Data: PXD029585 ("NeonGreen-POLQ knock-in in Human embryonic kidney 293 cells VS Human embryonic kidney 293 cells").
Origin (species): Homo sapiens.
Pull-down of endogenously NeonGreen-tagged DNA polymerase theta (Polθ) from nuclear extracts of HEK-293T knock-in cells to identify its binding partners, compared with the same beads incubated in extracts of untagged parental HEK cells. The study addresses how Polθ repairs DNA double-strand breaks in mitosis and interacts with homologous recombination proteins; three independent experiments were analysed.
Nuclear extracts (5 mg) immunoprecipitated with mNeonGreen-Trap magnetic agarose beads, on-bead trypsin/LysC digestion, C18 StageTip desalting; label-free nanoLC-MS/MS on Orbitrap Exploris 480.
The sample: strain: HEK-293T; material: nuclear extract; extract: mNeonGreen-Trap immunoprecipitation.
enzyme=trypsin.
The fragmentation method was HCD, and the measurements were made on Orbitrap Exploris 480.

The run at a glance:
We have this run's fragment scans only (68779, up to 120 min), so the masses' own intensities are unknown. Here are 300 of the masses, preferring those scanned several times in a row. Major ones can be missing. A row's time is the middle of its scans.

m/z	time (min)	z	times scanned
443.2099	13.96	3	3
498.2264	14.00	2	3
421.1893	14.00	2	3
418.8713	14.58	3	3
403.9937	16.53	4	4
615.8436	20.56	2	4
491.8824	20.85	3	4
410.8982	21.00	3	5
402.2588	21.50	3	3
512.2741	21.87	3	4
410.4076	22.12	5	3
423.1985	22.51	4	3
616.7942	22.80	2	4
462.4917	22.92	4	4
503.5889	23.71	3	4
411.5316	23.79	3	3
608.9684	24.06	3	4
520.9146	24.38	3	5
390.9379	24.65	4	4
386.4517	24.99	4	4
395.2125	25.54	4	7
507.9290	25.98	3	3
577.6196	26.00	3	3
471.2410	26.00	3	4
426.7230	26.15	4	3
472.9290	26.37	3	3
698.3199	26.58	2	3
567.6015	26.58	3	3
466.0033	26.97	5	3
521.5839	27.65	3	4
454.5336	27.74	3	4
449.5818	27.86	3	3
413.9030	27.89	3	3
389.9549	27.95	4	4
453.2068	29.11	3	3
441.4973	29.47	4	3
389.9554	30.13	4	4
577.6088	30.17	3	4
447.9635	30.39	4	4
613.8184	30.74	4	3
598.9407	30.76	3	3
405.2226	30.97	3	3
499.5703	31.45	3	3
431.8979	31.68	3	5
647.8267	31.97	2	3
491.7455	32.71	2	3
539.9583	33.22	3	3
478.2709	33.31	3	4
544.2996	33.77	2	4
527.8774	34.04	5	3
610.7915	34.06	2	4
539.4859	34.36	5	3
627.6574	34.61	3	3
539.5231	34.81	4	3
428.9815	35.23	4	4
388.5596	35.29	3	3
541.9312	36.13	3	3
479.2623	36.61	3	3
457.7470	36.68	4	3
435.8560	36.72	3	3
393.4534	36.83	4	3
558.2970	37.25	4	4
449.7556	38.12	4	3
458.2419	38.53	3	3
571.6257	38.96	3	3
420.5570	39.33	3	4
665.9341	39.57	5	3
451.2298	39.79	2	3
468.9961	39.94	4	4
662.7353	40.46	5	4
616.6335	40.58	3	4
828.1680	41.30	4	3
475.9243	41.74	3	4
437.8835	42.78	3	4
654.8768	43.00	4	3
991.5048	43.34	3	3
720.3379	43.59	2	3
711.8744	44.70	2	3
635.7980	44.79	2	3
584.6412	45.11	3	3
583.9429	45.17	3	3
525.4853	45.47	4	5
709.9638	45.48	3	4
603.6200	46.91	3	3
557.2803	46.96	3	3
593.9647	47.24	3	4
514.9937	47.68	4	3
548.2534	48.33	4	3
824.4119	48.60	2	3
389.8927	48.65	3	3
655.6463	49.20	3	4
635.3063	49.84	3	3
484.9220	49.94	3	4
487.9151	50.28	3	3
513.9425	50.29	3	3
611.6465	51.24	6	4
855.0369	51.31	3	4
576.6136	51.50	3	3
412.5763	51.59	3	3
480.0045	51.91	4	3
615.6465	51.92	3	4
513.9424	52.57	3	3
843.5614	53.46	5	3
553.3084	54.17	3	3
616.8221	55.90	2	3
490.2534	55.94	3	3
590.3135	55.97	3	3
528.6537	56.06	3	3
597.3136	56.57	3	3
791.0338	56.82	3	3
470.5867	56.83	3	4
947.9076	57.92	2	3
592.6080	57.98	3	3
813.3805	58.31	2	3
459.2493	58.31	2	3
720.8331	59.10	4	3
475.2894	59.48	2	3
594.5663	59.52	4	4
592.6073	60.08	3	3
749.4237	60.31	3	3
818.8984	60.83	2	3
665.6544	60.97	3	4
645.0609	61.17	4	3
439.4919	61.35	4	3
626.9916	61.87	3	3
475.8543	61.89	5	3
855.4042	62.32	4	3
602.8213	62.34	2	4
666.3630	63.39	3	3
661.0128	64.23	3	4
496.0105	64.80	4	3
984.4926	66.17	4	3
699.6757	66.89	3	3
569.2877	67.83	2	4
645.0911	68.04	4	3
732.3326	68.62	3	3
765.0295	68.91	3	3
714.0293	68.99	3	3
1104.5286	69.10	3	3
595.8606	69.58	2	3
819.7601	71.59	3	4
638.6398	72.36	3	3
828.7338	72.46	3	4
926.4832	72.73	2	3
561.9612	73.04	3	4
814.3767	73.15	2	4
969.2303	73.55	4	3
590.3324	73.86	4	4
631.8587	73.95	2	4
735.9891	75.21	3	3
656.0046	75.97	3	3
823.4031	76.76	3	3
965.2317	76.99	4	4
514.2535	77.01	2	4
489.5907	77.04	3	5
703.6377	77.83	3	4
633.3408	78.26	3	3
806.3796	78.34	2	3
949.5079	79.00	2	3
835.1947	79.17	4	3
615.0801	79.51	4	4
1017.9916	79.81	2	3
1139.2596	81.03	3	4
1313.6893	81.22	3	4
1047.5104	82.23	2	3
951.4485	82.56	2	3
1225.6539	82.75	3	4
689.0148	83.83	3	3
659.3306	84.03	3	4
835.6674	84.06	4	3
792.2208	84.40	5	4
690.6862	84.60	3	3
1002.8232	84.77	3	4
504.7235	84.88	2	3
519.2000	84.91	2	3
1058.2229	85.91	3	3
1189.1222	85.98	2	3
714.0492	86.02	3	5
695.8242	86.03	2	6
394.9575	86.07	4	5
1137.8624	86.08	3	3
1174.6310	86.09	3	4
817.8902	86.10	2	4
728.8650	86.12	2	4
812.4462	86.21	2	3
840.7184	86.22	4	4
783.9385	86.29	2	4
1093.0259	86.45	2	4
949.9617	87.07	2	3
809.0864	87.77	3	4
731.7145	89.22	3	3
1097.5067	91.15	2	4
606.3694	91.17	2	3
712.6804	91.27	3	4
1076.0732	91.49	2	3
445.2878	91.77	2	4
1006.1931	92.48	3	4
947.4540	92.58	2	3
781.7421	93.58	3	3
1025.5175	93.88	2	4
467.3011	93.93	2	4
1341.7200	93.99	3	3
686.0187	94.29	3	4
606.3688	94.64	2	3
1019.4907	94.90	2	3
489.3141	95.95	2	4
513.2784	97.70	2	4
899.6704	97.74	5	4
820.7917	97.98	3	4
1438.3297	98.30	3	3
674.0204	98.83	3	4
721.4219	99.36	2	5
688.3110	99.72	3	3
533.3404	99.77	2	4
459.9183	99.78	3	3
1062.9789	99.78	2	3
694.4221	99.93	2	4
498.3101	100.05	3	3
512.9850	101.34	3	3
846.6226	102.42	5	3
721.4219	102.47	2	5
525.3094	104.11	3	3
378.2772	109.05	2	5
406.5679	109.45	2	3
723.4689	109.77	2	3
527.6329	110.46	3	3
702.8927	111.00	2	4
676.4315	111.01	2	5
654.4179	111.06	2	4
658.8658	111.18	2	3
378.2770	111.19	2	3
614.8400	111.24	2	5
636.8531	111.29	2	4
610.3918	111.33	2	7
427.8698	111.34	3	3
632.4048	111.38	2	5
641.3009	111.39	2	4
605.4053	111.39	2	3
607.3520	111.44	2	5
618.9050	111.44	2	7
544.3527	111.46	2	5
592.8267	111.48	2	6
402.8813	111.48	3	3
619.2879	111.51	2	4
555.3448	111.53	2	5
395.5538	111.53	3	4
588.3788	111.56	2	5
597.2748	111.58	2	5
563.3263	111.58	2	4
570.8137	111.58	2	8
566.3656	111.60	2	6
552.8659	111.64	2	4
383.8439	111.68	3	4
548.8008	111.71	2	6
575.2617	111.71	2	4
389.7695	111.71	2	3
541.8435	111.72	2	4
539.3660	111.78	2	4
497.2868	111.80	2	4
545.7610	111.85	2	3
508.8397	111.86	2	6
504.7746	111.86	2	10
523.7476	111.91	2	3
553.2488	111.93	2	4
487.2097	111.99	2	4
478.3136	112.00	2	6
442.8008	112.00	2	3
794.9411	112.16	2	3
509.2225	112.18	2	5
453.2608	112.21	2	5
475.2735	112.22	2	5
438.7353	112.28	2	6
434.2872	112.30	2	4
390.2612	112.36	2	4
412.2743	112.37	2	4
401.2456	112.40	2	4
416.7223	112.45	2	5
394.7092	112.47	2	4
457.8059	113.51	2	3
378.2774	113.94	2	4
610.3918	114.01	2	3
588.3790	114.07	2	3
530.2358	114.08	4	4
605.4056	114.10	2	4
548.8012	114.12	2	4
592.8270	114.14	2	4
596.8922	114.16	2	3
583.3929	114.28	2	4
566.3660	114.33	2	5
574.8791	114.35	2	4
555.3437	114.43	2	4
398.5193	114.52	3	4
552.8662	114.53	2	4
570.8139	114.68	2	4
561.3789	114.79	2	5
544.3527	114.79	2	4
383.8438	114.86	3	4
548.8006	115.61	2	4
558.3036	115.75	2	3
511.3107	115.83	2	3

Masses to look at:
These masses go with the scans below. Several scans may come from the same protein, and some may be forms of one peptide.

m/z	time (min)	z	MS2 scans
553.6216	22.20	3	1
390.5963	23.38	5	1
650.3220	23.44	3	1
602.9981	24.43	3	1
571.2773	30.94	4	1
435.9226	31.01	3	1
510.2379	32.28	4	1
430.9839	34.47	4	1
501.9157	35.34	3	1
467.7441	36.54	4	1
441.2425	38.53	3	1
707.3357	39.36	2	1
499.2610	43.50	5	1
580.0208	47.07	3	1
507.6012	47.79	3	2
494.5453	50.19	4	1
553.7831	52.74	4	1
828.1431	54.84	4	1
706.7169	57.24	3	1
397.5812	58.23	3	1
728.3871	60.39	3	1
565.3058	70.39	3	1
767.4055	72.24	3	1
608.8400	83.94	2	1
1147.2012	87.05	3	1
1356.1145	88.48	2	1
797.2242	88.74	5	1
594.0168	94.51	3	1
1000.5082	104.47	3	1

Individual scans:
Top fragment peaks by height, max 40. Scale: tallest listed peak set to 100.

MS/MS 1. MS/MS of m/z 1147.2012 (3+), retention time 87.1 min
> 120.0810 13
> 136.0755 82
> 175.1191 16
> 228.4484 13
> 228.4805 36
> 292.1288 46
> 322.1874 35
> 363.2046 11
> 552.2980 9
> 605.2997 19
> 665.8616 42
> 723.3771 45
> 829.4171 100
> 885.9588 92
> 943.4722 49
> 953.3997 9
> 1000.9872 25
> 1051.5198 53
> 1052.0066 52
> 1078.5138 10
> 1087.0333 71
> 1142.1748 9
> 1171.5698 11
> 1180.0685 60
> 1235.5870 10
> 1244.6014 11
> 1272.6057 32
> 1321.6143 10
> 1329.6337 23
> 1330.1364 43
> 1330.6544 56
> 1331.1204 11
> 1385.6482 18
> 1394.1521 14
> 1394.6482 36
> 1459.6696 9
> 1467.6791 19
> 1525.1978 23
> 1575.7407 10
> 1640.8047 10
What it could be:
1) AGYVDFENGQWATDDIPDDLNSIRAAPGEFR	0.99
From: Double-stranded RNA-specific adenosine deaminase (ADAR, P55265)
Explained peaks:
175.12	y1
322.19	y2
605.30	y5
552.30	y10++
665.86	y12++
723.38	y13++
829.42	y15++
885.96	y16++
943.47	y17++
1000.99	y18++
1051.52	y19++
1087.03	y20++
1180.07	y21++
1272.61	y23++
1329.63	y24++
1394.15	y25++
1467.68	y26++
1525.20	y27++
292.13	b3
953.40	b9
1640.80	y15-NH3
1078.51	y20-NH3++
1235.59	y22-NH3++
1385.65	y25-NH3++
120.08	Imm-F
136.08	Imm-Y
1330.14	y24++ iso1
1394.65	y25++ iso1

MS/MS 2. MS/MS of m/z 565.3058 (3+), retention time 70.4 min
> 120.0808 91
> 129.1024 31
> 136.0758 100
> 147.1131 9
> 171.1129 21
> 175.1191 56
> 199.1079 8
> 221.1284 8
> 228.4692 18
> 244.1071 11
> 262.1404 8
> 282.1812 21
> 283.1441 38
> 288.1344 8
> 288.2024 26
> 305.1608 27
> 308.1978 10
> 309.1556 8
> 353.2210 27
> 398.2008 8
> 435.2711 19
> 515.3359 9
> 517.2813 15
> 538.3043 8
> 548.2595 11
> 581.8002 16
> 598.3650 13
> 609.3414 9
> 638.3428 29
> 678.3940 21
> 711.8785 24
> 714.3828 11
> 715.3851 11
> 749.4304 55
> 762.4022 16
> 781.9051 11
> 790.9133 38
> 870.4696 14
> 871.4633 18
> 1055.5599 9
What it could be:
1) LGTFLENRVNDFLR	0.99
From: Histone acetyltransferase p300 (EP300, Q09472)
Explained peaks:
175.12	y1
288.20	y2
435.27	y3
517.28	y8++
581.80	y9++
638.34	y10++
711.88	y11++
762.40	y12++
790.91	y13++
171.11	b2
781.91	y13-H2O++
120.08	Imm-F

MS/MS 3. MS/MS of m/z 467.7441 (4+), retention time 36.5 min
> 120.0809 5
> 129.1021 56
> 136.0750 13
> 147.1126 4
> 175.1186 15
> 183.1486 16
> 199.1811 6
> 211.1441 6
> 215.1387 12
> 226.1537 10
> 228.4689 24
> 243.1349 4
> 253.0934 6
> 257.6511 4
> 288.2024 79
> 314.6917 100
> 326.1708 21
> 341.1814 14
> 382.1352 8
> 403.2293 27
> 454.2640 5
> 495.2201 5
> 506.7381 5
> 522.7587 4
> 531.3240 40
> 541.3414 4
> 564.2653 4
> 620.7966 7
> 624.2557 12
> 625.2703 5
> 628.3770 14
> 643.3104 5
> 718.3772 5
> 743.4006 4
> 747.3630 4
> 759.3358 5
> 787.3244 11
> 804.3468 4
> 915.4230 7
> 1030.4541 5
What it could be:
1) LEDHEYKPLDPKDIR	0.99
From: Calcium homeostasis endoplasmic reticulum protein (CHERP, Q8IWX8)
Explained peaks:
175.12	y1
288.20	y2
403.23	y3
531.32	y4
628.38	y5
314.69	y5++
743.40	y6
243.13	b2
495.22	b4
624.26	b5
787.32	b6
915.42	b7
506.74	b8++
620.80	b10++
257.65	y4-NH3++
215.14	a2
183.15	int PL-CO
211.14	int PL
226.15	int KP
253.09	int DH
326.17	int PLD
341.18	int DPK
382.14	int EDH
454.26	int KPLD
136.08	Imm-Y

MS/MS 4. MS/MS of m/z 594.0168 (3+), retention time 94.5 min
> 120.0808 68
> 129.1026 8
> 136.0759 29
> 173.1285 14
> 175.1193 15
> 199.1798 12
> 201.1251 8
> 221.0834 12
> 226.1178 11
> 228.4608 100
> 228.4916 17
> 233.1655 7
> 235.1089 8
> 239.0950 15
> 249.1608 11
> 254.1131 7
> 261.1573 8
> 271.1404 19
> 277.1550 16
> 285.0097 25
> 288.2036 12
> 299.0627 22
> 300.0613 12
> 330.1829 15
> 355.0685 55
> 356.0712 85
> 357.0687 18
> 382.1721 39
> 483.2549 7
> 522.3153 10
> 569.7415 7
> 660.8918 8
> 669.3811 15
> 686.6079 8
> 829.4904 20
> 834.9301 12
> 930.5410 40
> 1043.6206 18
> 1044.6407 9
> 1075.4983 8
What it could be:
1) LSFLYLITGNLEKLR	0.90
From: Coatomer subunit alpha (COPA, P53621)
Explained peaks:
175.12	y1
288.20	y2
829.49	y7
930.54	y8
1043.62	y9
522.32	y9++
201.13	b2
330.18	b3-H2O
173.13	a2
120.08	Imm-F
136.08	Imm-Y

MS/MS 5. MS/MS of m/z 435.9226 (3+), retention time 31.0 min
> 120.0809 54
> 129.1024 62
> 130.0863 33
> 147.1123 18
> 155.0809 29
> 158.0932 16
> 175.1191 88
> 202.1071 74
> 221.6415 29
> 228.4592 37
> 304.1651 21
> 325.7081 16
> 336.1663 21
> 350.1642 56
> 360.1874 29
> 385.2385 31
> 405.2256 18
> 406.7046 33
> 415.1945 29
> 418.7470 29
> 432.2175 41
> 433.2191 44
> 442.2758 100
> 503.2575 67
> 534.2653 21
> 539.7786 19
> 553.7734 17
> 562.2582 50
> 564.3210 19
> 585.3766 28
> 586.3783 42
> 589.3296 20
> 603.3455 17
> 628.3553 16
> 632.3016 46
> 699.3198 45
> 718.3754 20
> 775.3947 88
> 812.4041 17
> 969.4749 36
What it could be:
1) KQRPAPWPGLR	0.90
From: Coiled-coil domain-containing protein 137 (CCDC137, Q6PK04)
Explained peaks:
175.12	y1
442.28	y4
221.64	y4++
628.36	y5
589.33	y10++
158.09	y1-NH3
564.32	b5-NH3

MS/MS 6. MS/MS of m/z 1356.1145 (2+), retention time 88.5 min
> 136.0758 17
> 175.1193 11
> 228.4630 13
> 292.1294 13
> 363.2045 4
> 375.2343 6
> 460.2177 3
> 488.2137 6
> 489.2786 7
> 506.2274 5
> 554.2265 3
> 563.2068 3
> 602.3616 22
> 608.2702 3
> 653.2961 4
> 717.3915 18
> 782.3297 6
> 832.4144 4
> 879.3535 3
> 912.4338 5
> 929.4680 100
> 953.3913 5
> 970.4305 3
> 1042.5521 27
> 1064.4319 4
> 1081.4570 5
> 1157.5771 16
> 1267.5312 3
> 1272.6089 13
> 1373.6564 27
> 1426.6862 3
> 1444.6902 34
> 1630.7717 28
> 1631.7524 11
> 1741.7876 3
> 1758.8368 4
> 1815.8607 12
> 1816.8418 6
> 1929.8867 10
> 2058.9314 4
Against scan 1, the neutral mass is about 728.37 Da lighter. Recurring here: that scan's b3, b9 and y1.
What it could be:
1) AGYVDFENGQWATDDIPDDLNSIR	0.99
From: Double-stranded RNA-specific adenosine deaminase (ADAR, P55265)
Explained peaks:
175.12	y1
375.23	y3
489.28	y4
602.36	y5
717.39	y6
832.41	y7
929.47	y8
1042.55	y9
1157.58	y10
1272.61	y11
1373.66	y12
1444.69	y13
1630.77	y14
1758.84	y15
1815.86	y16
1929.89	y17
2058.93	y18
292.13	b3
506.23	b5
653.30	b6
782.33	b7
953.39	b9
1081.46	b10
1267.53	b11
912.43	y8-NH3
1426.69	y13-H2O
1741.79	y15-NH3
488.21	b5-H2O
879.35	b8-NH3
1064.43	b10-NH3
136.08	Imm-Y

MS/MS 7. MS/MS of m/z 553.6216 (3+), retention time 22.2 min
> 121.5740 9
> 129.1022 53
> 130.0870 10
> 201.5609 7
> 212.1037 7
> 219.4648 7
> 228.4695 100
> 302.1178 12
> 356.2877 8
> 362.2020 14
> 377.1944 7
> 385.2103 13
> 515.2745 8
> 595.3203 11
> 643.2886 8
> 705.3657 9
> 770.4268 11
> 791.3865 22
What it could be:
1) KKPGM(ox)PNVSNDLSQK	0.90
From: Histone acetyltransferase p300 (EP300, Q09472)
Explained peaks:
362.20	y3
791.39	y7
129.10	b2++
385.21	b7++
130.09	y1-NH3
302.12	int PGM(ox)

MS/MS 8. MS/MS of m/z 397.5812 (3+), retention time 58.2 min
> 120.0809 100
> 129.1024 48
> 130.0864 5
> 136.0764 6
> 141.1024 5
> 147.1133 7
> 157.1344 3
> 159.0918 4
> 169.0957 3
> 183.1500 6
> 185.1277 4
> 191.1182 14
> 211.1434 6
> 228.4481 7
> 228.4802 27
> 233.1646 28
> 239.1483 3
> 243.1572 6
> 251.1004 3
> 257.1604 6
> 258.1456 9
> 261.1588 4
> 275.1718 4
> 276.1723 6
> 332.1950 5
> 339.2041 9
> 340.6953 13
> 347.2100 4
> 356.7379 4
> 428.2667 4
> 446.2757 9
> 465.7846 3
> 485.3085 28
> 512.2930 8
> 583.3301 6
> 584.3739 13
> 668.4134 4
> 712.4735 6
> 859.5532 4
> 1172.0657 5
What it could be:
1) FIAFKVPLQK	0.99
From: RNA/RNP complex-1-interacting phosphatase (DUSP11, O75319)
Explained peaks:
147.11	y1
275.17	y2
485.31	y4
243.16	y4++
584.37	y5
712.47	y6
356.74	y6++
859.55	y7
465.78	y8++
261.16	b2
332.20	b3
129.10	y1-H2O
130.09	y1-NH3
257.16	y2-H2O
258.15	y2-NH3
233.16	a2
157.13	int IA-CO
183.15	int PL-CO
185.13	int IA
211.14	int PL
276.17	int FK
339.20	int PLQ
347.21	int AFK
446.28	int AFKV
120.08	Imm-F

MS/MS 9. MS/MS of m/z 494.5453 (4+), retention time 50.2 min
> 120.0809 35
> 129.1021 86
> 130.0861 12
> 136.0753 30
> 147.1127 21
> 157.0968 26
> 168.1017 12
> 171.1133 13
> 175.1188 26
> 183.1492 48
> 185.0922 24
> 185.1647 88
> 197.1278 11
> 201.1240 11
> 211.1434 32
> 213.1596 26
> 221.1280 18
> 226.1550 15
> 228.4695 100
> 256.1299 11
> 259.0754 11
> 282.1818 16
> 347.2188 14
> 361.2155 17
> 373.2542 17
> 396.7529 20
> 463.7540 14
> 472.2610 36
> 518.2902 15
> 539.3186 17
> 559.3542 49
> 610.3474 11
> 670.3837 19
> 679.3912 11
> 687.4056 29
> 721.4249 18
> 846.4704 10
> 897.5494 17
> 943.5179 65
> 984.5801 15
What it could be:
1) VIPLAPKDVVPTNLKNEK	0.90
From: Origin recognition complex subunit 1 (ORC1, Q13415)
Explained peaks:
147.11	y1
518.29	y4
846.47	y7
943.52	y8
472.26	y8++
213.16	b2
610.35	b17+++
129.10	y1-H2O
130.09	y1-NH3
463.75	y8-NH3++
185.16	a2
282.18	int PLA
539.32	int PKDVV

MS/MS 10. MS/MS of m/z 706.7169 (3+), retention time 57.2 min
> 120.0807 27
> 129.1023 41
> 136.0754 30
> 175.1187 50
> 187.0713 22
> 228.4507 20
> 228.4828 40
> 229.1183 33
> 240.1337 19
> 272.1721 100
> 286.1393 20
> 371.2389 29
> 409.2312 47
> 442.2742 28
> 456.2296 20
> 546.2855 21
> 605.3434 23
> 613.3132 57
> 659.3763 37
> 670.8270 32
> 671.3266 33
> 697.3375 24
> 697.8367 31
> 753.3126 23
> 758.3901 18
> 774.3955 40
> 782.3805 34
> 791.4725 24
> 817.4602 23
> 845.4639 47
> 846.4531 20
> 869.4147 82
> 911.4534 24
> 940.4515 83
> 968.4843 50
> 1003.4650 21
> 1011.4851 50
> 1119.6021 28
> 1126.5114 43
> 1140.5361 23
What it could be:
1) QLR(me2)YQQPGPGSSPSSFLLK	0.35
From: Double-stranded RNA-specific adenosine deaminase (ADAR, P55265), if the peptide is right
Explained peaks:
791.47	y7
1119.60	y11
845.46	b6
129.10	y1-H2O
120.08	Imm-F
136.08	Imm-Y

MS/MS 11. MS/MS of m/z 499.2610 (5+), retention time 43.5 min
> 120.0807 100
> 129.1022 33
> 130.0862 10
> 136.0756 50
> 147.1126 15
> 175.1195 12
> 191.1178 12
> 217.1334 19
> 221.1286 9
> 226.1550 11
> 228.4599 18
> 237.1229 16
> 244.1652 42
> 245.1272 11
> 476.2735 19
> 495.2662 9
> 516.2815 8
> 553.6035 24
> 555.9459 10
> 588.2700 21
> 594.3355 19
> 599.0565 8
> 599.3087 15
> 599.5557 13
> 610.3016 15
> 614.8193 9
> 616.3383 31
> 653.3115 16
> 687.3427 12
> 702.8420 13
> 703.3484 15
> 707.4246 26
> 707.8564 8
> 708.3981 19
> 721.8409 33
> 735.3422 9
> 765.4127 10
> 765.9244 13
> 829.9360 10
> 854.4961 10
What it could be:
1) VTRDGSAFEDGLRHPFIVNHPK	0.99
From: Double-stranded RNA-specific adenosine deaminase (ADAR, P55265)
Explained peaks:
147.11	y1
244.17	y2
191.12	y3++
495.27	y4
594.34	y5
707.42	y6
854.50	y7
476.27	y8++
765.41	y13++
829.94	y14++
687.34	b7
702.84	b13++
129.10	y1-H2O
130.09	y1-NH3
226.16	y2-H2O
217.13	int PF-CO
245.13	int PF
120.08	Imm-F
703.35	b13++ iso1

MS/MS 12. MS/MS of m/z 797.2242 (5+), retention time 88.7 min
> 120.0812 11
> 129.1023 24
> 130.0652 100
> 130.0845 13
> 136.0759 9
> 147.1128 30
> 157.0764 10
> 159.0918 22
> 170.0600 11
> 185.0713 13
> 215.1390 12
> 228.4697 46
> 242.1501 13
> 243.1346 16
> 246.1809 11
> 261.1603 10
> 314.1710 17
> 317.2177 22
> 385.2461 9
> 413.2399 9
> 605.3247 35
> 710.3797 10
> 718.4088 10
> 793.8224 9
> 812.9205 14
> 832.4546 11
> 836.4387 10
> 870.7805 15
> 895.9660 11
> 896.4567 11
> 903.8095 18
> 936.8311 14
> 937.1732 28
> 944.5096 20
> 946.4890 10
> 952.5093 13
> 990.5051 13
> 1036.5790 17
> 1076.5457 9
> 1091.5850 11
What it could be:
1) LEAVVKDLIDEGHAATQLVNQLHDVVVENNLSDKQK	0.90
From: Replication factor C subunit 4 (RFC4, P35249)
Explained peaks:
147.11	y1
605.32	y5
718.41	y6
832.45	y7
946.49	y8
812.92	y14++
990.51	y17++
1076.55	y29+++
243.13	b2
314.17	b3
413.24	b4
710.38	b13++
895.97	b17++
952.51	b18++
870.78	b24+++
903.81	b25+++
936.83	b26+++
129.10	y1-H2O
130.08	y1-NH3
215.14	a2
385.25	a4
793.82	precursor-NH3^5
242.15	int QL
937.17	b26+++ iso1

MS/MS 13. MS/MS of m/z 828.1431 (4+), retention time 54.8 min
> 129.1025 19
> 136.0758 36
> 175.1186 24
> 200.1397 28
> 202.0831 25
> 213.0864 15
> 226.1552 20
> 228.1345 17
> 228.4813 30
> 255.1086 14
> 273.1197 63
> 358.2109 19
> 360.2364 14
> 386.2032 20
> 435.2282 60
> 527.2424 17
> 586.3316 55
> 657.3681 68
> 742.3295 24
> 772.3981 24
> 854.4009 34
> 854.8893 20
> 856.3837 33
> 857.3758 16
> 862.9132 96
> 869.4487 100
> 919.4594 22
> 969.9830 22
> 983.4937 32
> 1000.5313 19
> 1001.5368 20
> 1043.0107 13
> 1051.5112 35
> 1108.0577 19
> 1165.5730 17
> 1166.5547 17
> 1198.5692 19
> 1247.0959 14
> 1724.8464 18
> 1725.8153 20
What it could be:
1) ASNLENSTYDLYTIPKDADSQNPDAPEGKR	0.99
From: Coatomer subunit alpha (COPA, P53621)
Explained peaks:
175.12	y1
360.24	y3
586.33	y5
657.37	y6
772.40	y7
869.45	y8
435.23	y8++
983.49	y9
1198.57	y11
862.91	y16++
919.46	y17++
969.98	y18++
1051.51	y19++
1108.06	y20++
1165.57	y21++
1247.10	y22++
273.12	b3
386.20	b4
854.40	y16-NH3++
1043.01	y19-NH3++
255.11	b3-H2O
358.21	a4
200.14	int NL-CO
202.08	int SN
213.09	int PD
226.16	int PK
228.13	int NL
136.08	Imm-Y

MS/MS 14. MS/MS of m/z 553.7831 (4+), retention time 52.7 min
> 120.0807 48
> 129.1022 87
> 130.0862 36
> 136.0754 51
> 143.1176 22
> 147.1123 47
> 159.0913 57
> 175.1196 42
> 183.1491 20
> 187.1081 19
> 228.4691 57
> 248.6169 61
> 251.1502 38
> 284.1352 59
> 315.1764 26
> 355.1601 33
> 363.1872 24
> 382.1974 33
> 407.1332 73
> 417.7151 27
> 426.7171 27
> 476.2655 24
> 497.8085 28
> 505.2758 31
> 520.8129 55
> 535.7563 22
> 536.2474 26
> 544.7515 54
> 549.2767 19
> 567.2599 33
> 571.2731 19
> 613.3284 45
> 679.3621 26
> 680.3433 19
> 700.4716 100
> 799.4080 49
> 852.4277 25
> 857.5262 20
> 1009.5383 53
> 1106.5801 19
What it could be:
1) QGDVYRQGTTPPIWHLTDK	0.90
From: Double-stranded RNA-specific adenosine deaminase (ADAR, P55265)
Explained peaks:
147.11	y1
363.19	y3
476.27	y4
613.33	y5
799.41	y6
1009.54	y8
505.28	y8++
129.10	y1-H2O
130.09	y1-NH3
544.75	b10-H2O++
549.28	precursor-H2O++++
136.08	Imm-Y
159.09	Imm-W

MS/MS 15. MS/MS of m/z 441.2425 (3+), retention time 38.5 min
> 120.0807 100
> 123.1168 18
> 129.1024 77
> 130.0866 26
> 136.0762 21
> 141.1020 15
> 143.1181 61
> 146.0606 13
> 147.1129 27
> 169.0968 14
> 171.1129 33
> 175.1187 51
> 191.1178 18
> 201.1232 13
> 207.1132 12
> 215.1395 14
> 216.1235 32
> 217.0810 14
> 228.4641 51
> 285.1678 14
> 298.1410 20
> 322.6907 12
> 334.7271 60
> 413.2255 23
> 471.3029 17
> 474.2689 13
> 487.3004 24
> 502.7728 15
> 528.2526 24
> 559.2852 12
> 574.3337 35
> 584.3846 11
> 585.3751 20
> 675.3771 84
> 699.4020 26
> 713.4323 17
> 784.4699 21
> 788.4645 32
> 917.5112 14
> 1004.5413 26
What it could be:
1) VAFSEITSPSKR	0.99
From: Origin recognition complex subunit 1 (ORC1, Q13415)
Explained peaks:
175.12	y1
487.30	y4
574.33	y5
675.38	y6
788.46	y7
917.51	y8
1004.54	y9
502.77	y9++
171.11	b2
143.12	a2
215.14	int IT
217.08	int SE
120.08	Imm-F

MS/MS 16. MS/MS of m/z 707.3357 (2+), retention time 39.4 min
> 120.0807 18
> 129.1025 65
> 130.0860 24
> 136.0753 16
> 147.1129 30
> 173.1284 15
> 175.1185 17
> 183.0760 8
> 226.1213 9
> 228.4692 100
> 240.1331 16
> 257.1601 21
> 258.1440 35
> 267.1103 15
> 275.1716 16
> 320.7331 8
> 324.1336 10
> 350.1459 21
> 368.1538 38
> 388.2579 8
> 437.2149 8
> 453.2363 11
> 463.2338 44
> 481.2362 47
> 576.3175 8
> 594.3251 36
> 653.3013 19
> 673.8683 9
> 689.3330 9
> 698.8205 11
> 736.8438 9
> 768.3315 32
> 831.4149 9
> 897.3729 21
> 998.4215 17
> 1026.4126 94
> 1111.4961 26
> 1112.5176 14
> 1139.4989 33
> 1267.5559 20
What it could be:
1) FRSFDDEEIQK	0.99
From: A-kinase anchor protein 8 (AKAP8, O43823)
Explained peaks:
147.11	y1
275.17	y2
388.26	y3
653.30	b5
768.33	b6
897.37	b7
1026.41	b8
1139.50	b9
1267.56	b10
129.10	y1-H2O
130.09	y1-NH3
257.16	y2-H2O
258.14	y2-NH3
998.42	a8
698.82	precursor-NH3++
120.08	Imm-F

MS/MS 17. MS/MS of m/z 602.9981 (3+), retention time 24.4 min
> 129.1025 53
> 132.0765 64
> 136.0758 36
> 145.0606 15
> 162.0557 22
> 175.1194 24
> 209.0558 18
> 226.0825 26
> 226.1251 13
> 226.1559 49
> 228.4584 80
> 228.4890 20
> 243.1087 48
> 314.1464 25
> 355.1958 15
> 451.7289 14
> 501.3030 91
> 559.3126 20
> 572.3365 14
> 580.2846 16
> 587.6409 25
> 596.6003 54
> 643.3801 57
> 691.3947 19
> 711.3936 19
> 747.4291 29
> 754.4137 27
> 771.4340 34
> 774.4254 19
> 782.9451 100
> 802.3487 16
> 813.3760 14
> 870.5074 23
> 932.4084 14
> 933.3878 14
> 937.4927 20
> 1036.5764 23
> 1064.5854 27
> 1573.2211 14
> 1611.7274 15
What it could be:
1) NQAIRQPEVQAAPKEK	0.99
From: Coiled-coil domain-containing protein 137 (CCDC137, Q6PK04)
Explained peaks:
501.30	y4
572.34	y5
643.38	y6
771.43	y7
870.51	y8
747.43	y13++
782.95	y14++
243.11	b2
314.15	b3
711.39	b6
937.49	b8
129.10	y1-H2O
754.41	y7-NH3
774.43	y14-NH3++
226.08	b2-NH3
226.16	int PK
355.20	int PKE

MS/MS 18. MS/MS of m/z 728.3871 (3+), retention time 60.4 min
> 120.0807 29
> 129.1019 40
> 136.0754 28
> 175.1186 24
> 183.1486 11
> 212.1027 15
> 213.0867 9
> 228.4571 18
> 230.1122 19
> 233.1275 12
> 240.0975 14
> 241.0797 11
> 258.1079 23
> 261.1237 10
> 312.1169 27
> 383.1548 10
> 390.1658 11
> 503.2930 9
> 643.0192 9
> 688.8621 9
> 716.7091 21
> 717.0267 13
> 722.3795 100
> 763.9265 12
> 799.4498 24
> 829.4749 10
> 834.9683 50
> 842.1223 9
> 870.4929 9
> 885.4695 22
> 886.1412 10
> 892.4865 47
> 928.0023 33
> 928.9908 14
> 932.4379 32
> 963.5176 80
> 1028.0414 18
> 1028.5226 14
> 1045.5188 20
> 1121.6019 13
What it could be:
1) QEAADAALRVLIGENEKAER	0.99
From: Double-stranded RNA-specific adenosine deaminase (ADAR, P55265)
Explained peaks:
175.12	y1
503.29	y4
932.44	y8
1045.52	y9
763.93	y13++
799.45	y14++
834.97	y15++
892.49	y16++
928.00	y17++
963.52	y18++
1028.04	y19++
258.11	b2
240.10	b2-H2O
241.08	b2-NH3
312.12	b3-NH3
383.15	b4-NH3
1121.60	b11-NH3
230.11	a2
722.38	precursor-H2O+++

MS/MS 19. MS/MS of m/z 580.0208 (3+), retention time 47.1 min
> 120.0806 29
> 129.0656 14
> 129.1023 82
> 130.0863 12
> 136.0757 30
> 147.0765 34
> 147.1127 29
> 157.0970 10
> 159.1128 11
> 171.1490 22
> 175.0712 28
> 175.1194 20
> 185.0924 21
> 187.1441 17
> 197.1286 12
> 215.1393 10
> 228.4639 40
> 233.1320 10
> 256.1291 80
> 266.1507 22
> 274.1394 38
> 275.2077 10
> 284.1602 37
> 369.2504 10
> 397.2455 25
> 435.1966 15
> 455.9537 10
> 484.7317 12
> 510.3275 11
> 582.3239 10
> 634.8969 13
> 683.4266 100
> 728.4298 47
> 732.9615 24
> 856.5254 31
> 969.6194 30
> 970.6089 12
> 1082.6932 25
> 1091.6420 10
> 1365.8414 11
What it could be:
1) SSVVPSVILKPENIKK	0.99
From: Origin recognition complex subunit 1 (ORC1, Q13415)
Explained peaks:
147.11	y1
275.21	y2
728.43	y6
856.53	y7
1082.69	y9
634.90	y11++
1365.84	y12
683.43	y12++
732.96	y13++
175.07	b2
274.14	b3
129.10	y1-H2O
130.09	y1-NH3
256.13	b3-H2O
147.08	a2
157.10	int PS-CO
185.09	int PS
197.13	int VP
266.15	int VPS-H2O
284.16	int VPS
397.25	int PSVI
510.33	int PSVIL
582.32	int PENIK

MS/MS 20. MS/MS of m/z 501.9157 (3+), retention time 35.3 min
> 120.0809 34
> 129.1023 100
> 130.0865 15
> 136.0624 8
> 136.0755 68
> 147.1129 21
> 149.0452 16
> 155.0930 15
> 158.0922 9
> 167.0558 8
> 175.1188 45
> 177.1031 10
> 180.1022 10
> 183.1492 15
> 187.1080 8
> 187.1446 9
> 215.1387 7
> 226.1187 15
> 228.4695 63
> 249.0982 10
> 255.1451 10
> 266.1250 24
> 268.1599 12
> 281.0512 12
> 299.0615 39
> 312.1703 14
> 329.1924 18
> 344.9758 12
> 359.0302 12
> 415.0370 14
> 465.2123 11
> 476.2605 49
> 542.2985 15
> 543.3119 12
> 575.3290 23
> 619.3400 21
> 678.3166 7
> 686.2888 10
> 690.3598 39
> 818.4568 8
What it could be:
1) HQFGTDKDVFGPR	0.99
From: SR-related and CTD-associated factor 4 (SCAF4, O95104)
Explained peaks:
175.12	y1
329.19	y3
476.26	y4
575.33	y5
690.36	y6
818.46	y7
266.13	b2
686.29	b6
465.21	b8++
158.09	y1-NH3
255.15	y2-NH3
312.17	y3-NH3
249.10	b2-NH3
120.08	Imm-F

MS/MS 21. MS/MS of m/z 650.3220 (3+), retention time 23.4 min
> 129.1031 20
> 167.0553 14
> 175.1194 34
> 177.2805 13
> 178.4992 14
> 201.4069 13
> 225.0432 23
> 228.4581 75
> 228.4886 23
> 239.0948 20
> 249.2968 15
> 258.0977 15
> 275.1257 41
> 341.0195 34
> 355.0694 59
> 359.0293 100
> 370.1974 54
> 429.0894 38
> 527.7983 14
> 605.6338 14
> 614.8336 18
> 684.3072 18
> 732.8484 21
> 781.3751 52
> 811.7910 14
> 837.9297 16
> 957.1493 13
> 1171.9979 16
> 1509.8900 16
What it could be:
1) HHLPPPGPPGEDYSHRR	0.90
From: RNA/RNP complex-1-interacting phosphatase (DUSP11, O75319)
Explained peaks:
175.12	y1
732.85	y13++
781.38	y14++
837.93	y15++
275.13	b2
370.20	b3-H2O

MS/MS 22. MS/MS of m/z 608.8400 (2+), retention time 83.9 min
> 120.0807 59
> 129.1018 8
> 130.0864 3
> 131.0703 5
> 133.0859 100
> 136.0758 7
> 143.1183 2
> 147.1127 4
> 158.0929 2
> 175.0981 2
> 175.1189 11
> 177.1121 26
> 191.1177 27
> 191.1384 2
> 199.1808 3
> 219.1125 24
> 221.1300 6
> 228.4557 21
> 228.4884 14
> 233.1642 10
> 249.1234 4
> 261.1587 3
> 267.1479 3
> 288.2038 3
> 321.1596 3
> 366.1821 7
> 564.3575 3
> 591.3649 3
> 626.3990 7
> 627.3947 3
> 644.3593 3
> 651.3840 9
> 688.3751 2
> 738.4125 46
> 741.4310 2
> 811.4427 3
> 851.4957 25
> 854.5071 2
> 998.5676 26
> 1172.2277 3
What it could be:
1) AFFLSSYLIR	0.99
From: Zinc finger protein 623 (ZNF623, O75123)
Explained peaks:
175.12	y1
288.20	y2
564.36	y4
651.38	y5
738.41	y6
851.50	y7
998.57	y8
219.11	b2
366.18	b3
158.09	y1-NH3
191.12	a2
233.16	int FL-CO
261.16	int FL
120.08	Imm-F
136.08	Imm-Y

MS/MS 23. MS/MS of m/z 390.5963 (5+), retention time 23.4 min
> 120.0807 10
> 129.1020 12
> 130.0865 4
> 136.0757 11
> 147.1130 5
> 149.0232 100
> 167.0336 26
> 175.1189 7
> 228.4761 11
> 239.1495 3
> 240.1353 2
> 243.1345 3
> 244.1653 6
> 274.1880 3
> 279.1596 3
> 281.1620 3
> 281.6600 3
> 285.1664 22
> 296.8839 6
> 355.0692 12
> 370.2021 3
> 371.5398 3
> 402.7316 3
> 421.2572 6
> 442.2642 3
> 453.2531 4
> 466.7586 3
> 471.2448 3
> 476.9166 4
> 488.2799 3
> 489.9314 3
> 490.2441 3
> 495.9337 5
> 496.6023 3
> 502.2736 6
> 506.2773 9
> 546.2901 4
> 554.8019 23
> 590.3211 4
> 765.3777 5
What it could be:
1) HHLPPPGPPGEDYSHRR	0.60
From: RNA/RNP complex-1-interacting phosphatase (DUSP11, O75319), if the peptide is right
Explained peaks:
175.12	y1
243.13	b4++
370.20	b3-H2O
136.08	Imm-Y

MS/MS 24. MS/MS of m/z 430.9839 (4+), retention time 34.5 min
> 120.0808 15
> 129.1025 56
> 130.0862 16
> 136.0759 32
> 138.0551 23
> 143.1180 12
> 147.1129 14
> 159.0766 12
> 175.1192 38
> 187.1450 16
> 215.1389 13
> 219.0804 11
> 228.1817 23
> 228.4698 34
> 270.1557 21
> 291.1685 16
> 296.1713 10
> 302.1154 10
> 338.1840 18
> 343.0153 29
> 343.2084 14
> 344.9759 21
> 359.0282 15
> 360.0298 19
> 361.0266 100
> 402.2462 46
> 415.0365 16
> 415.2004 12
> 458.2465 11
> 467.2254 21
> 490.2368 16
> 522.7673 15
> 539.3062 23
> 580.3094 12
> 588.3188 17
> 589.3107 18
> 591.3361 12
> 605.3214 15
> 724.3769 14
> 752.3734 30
What it could be:
1) AM(ox)TILLEEAKAKDSGK	0.90
From: Double-stranded RNA-specific adenosine deaminase (ADAR, P55265)
Explained peaks:
147.11	y1
291.17	y3
605.32	y6
588.32	y11++
219.08	b2
129.10	y1-H2O
130.09	y1-NH3
458.25	y9-H2O++
522.77	y10-H2O++
302.12	b3-H2O
415.20	b4-H2O
Apparently also in the isolation window: AFRDVYHLNR, charge 3, m/z 430.89; its peaks: y1 175.12, y3 402.25, y4 539.31, b5 589.31, b6 752.37

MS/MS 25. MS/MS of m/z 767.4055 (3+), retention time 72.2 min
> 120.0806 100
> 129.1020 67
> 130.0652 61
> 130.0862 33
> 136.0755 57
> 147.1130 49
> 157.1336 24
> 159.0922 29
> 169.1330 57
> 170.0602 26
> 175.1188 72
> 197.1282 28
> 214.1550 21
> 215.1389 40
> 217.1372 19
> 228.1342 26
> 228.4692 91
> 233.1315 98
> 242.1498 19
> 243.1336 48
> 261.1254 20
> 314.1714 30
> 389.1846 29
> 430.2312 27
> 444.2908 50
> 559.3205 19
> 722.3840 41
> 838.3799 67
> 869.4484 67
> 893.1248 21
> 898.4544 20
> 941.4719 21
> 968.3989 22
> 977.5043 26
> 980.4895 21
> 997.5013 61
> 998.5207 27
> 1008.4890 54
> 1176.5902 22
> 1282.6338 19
What it could be:
1) IEAINKEGTFTVQFYDGVIR	0.90
From: PHD finger protein 20-like protein 1 (PHF20L1, A8MW92)
Explained peaks:
175.12	y1
444.29	y4
559.32	y5
722.38	y6
869.45	y7
997.50	y8
243.13	b2
314.17	b3
980.49	y8-NH3
215.14	a2
120.08	Imm-F
136.08	Imm-Y

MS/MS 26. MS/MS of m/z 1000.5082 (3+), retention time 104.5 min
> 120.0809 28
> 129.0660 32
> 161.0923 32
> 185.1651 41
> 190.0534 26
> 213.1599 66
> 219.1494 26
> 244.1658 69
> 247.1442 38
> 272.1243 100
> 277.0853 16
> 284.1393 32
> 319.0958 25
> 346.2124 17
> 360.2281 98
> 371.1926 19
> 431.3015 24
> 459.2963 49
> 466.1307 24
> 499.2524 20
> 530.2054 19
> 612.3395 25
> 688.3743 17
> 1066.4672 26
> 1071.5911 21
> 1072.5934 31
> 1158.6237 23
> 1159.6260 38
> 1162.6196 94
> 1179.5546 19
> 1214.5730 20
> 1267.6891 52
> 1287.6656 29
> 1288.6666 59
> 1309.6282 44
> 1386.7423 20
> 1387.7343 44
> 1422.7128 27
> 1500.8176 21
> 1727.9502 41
What it could be:
1) (ac)-M(ox)EM(ox)PLPPDDQELRNVIDKLAQFVAR	0.60
From: Calcium homeostasis endoplasmic reticulum protein (CHERP, Q8IWX8), if the peptide is right
Explained peaks:
1162.62	y20++
1267.69	y22++
190.05	b1
319.10	b2
466.13	b3
120.08	Imm-F

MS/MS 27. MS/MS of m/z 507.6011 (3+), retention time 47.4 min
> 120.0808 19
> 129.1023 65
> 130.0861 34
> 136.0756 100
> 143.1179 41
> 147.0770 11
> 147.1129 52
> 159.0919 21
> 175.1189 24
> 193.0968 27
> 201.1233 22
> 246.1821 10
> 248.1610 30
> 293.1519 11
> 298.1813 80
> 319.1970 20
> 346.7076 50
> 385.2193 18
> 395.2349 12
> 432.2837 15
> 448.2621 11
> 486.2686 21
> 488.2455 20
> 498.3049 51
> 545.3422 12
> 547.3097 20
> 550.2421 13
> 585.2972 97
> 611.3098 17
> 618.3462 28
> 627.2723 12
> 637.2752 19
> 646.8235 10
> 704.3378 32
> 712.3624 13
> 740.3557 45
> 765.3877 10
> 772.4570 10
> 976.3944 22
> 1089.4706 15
What it could be:
1) DIRLPPPM(ox)PPSER	0.99
From: Calcium homeostasis endoplasmic reticulum protein (CHERP, Q8IWX8)
Explained peaks:
175.12	y1
488.25	y4
585.30	y5
293.15	y5++
385.22	b3
498.30	b4
298.18	b5++
346.71	b6++
395.23	b7++
765.39	y7-CH4SO
201.12	a2
486.27	precursor-CH4SO+++

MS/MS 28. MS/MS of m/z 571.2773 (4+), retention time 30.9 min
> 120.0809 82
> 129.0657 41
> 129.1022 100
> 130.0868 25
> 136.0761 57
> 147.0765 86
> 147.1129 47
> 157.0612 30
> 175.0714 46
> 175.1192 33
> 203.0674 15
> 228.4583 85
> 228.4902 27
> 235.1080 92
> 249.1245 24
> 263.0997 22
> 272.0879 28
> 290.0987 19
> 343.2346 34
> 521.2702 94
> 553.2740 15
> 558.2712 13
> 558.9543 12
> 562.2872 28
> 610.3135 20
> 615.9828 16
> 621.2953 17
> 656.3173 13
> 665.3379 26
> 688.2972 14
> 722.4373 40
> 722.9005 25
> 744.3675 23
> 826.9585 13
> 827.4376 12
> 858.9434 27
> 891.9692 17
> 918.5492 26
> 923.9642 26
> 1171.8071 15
What it could be:
1) SSDFEDSAHLM(ox)QPVHNKPVK	0.90
From: RNA/RNP complex-1-interacting phosphatase (DUSP11, O75319)
Explained peaks:
147.11	y1
343.23	y3
722.44	y6
918.55	y8
858.94	y15++
615.98	y16+++
175.07	b2
290.10	b3
129.10	y1-H2O
130.09	y1-NH3
157.06	b2-H2O
272.09	b3-H2O
147.08	a2
120.08	Imm-F

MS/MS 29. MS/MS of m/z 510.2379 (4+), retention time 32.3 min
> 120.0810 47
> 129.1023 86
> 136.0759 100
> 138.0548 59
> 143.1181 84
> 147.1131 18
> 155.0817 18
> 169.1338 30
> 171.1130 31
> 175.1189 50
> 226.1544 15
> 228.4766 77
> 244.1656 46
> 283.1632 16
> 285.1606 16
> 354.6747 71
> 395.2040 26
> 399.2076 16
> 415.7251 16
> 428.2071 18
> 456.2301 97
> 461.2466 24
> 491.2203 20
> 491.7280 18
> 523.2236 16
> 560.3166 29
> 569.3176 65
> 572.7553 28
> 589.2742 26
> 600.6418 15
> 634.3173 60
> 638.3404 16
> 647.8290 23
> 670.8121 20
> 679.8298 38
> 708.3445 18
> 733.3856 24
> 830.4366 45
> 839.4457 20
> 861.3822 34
What it could be:
1) AM(ox)ESTESRHYPVFENPK	0.90
From: Double-stranded RNA-specific adenosine deaminase (ADAR, P55265)
Explained peaks:
147.11	y1
244.17	y2
634.32	y5
733.39	y6
830.44	y7
415.73	y7++
523.22	b9++
129.10	y1-H2O
226.15	y2-H2O
155.08	b2-CH4SO
120.08	Imm-F
136.08	Imm-Y

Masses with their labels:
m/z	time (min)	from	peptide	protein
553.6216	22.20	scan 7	KKPGM(ox)PNVSNDLSQK	EP300
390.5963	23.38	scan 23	HHLPPPGPPGEDYSHRR (uncertain)	DUSP11, if the peptide is right
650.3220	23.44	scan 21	HHLPPPGPPGEDYSHRR	DUSP11
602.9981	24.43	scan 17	NQAIRQPEVQAAPKEK	CCDC137
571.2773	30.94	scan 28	SSDFEDSAHLM(ox)QPVHNKPVK	DUSP11
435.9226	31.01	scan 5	KQRPAPWPGLR	CCDC137
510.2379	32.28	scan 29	AM(ox)ESTESRHYPVFENPK	ADAR
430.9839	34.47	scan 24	AM(ox)TILLEEAKAKDSGK	ADAR
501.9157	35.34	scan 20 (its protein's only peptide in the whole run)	HQFGTDKDVFGPR	SCAF4 (rests on one peptide)
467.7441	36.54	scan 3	LEDHEYKPLDPKDIR	CHERP
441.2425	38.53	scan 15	VAFSEITSPSKR	ORC1
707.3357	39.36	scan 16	FRSFDDEEIQK	AKAP8
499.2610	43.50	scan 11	VTRDGSAFEDGLRHPFIVNHPK	ADAR
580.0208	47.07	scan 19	SSVVPSVILKPENIKK	ORC1
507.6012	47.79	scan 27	DIRLPPPM(ox)PPSER	CHERP
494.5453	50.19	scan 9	VIPLAPKDVVPTNLKNEK	ORC1
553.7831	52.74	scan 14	QGDVYRQGTTPPIWHLTDK	ADAR
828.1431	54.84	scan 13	ASNLENSTYDLYTIPKDADSQNPDAPEGKR	COPA
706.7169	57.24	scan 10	QLR(me2)YQQPGPGSSPSSFLLK (only a guess)	ADAR, if the peptide is right
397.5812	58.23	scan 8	FIAFKVPLQK	DUSP11
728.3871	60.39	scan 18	QEAADAALRVLIGENEKAER	ADAR
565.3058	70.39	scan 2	LGTFLENRVNDFLR	EP300
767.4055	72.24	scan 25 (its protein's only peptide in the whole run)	IEAINKEGTFTVQFYDGVIR	PHF20L1 (rests on one peptide)
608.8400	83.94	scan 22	AFFLSSYLIR	ZNF623
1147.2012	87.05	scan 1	AGYVDFENGQWATDDIPDDLNSIRAAPGEFR	ADAR
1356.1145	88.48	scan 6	AGYVDFENGQWATDDIPDDLNSIR	ADAR
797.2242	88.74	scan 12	LEAVVKDLIDEGHAATQLVNQLHDVVVENNLSDKQK	RFC4
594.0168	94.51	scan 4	LSFLYLITGNLEKLR	COPA
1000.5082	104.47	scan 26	(ac)-M(ox)EM(ox)PLPPDDQELRNVIDKLAQFVAR (uncertain)	CHERP, if the peptide is right

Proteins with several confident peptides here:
- Scans 1, 6, 11, 14, 18, 24 and 29: 7 peptides of Double-stranded RNA-specific adenosine deaminase (ADAR, P55265). These scans cover residues 340-358, 444-474, 565-580, 782-801, 980-996 and 1084-1105 of its 1226 residues. Scan 10 may belong here too.
- Scans 2 and 7: 2 peptides of Histone acetyltransferase p300 (EP300, Q09472). These scans cover residues 1298-1311 and 1569-1583 of its 2414 residues.
- Scans 3 and 27: 2 peptides of Calcium homeostasis endoplasmic reticulum protein (CHERP, Q8IWX8). These scans cover residues 661-685 of its 916 residues. Scan 26 may belong here too.
- Scans 4 and 13: 2 peptides of Coatomer subunit alpha (COPA, P53621). These scans cover residues 383-412 and 703-717 of its 1224 residues.
- Scans 5 and 17: 2 peptides of Coiled-coil domain-containing protein 137 (CCDC137, Q6PK04). These scans cover residues 34-44 and 142-157 of its 289 residues.
- Scans 8, 21 and 28: 3 peptides of RNA/RNP complex-1-interacting phosphatase (DUSP11, O75319). These scans cover residues 50-59, 215-234 and 277-293 of its 330 residues. Scan 23 may belong here too.
- Scans 9, 15 and 19: 3 peptides of Origin recognition complex subunit 1 (ORC1, Q13415). These scans cover residues 135-152, 266-277 and 345-360 of its 861 residues.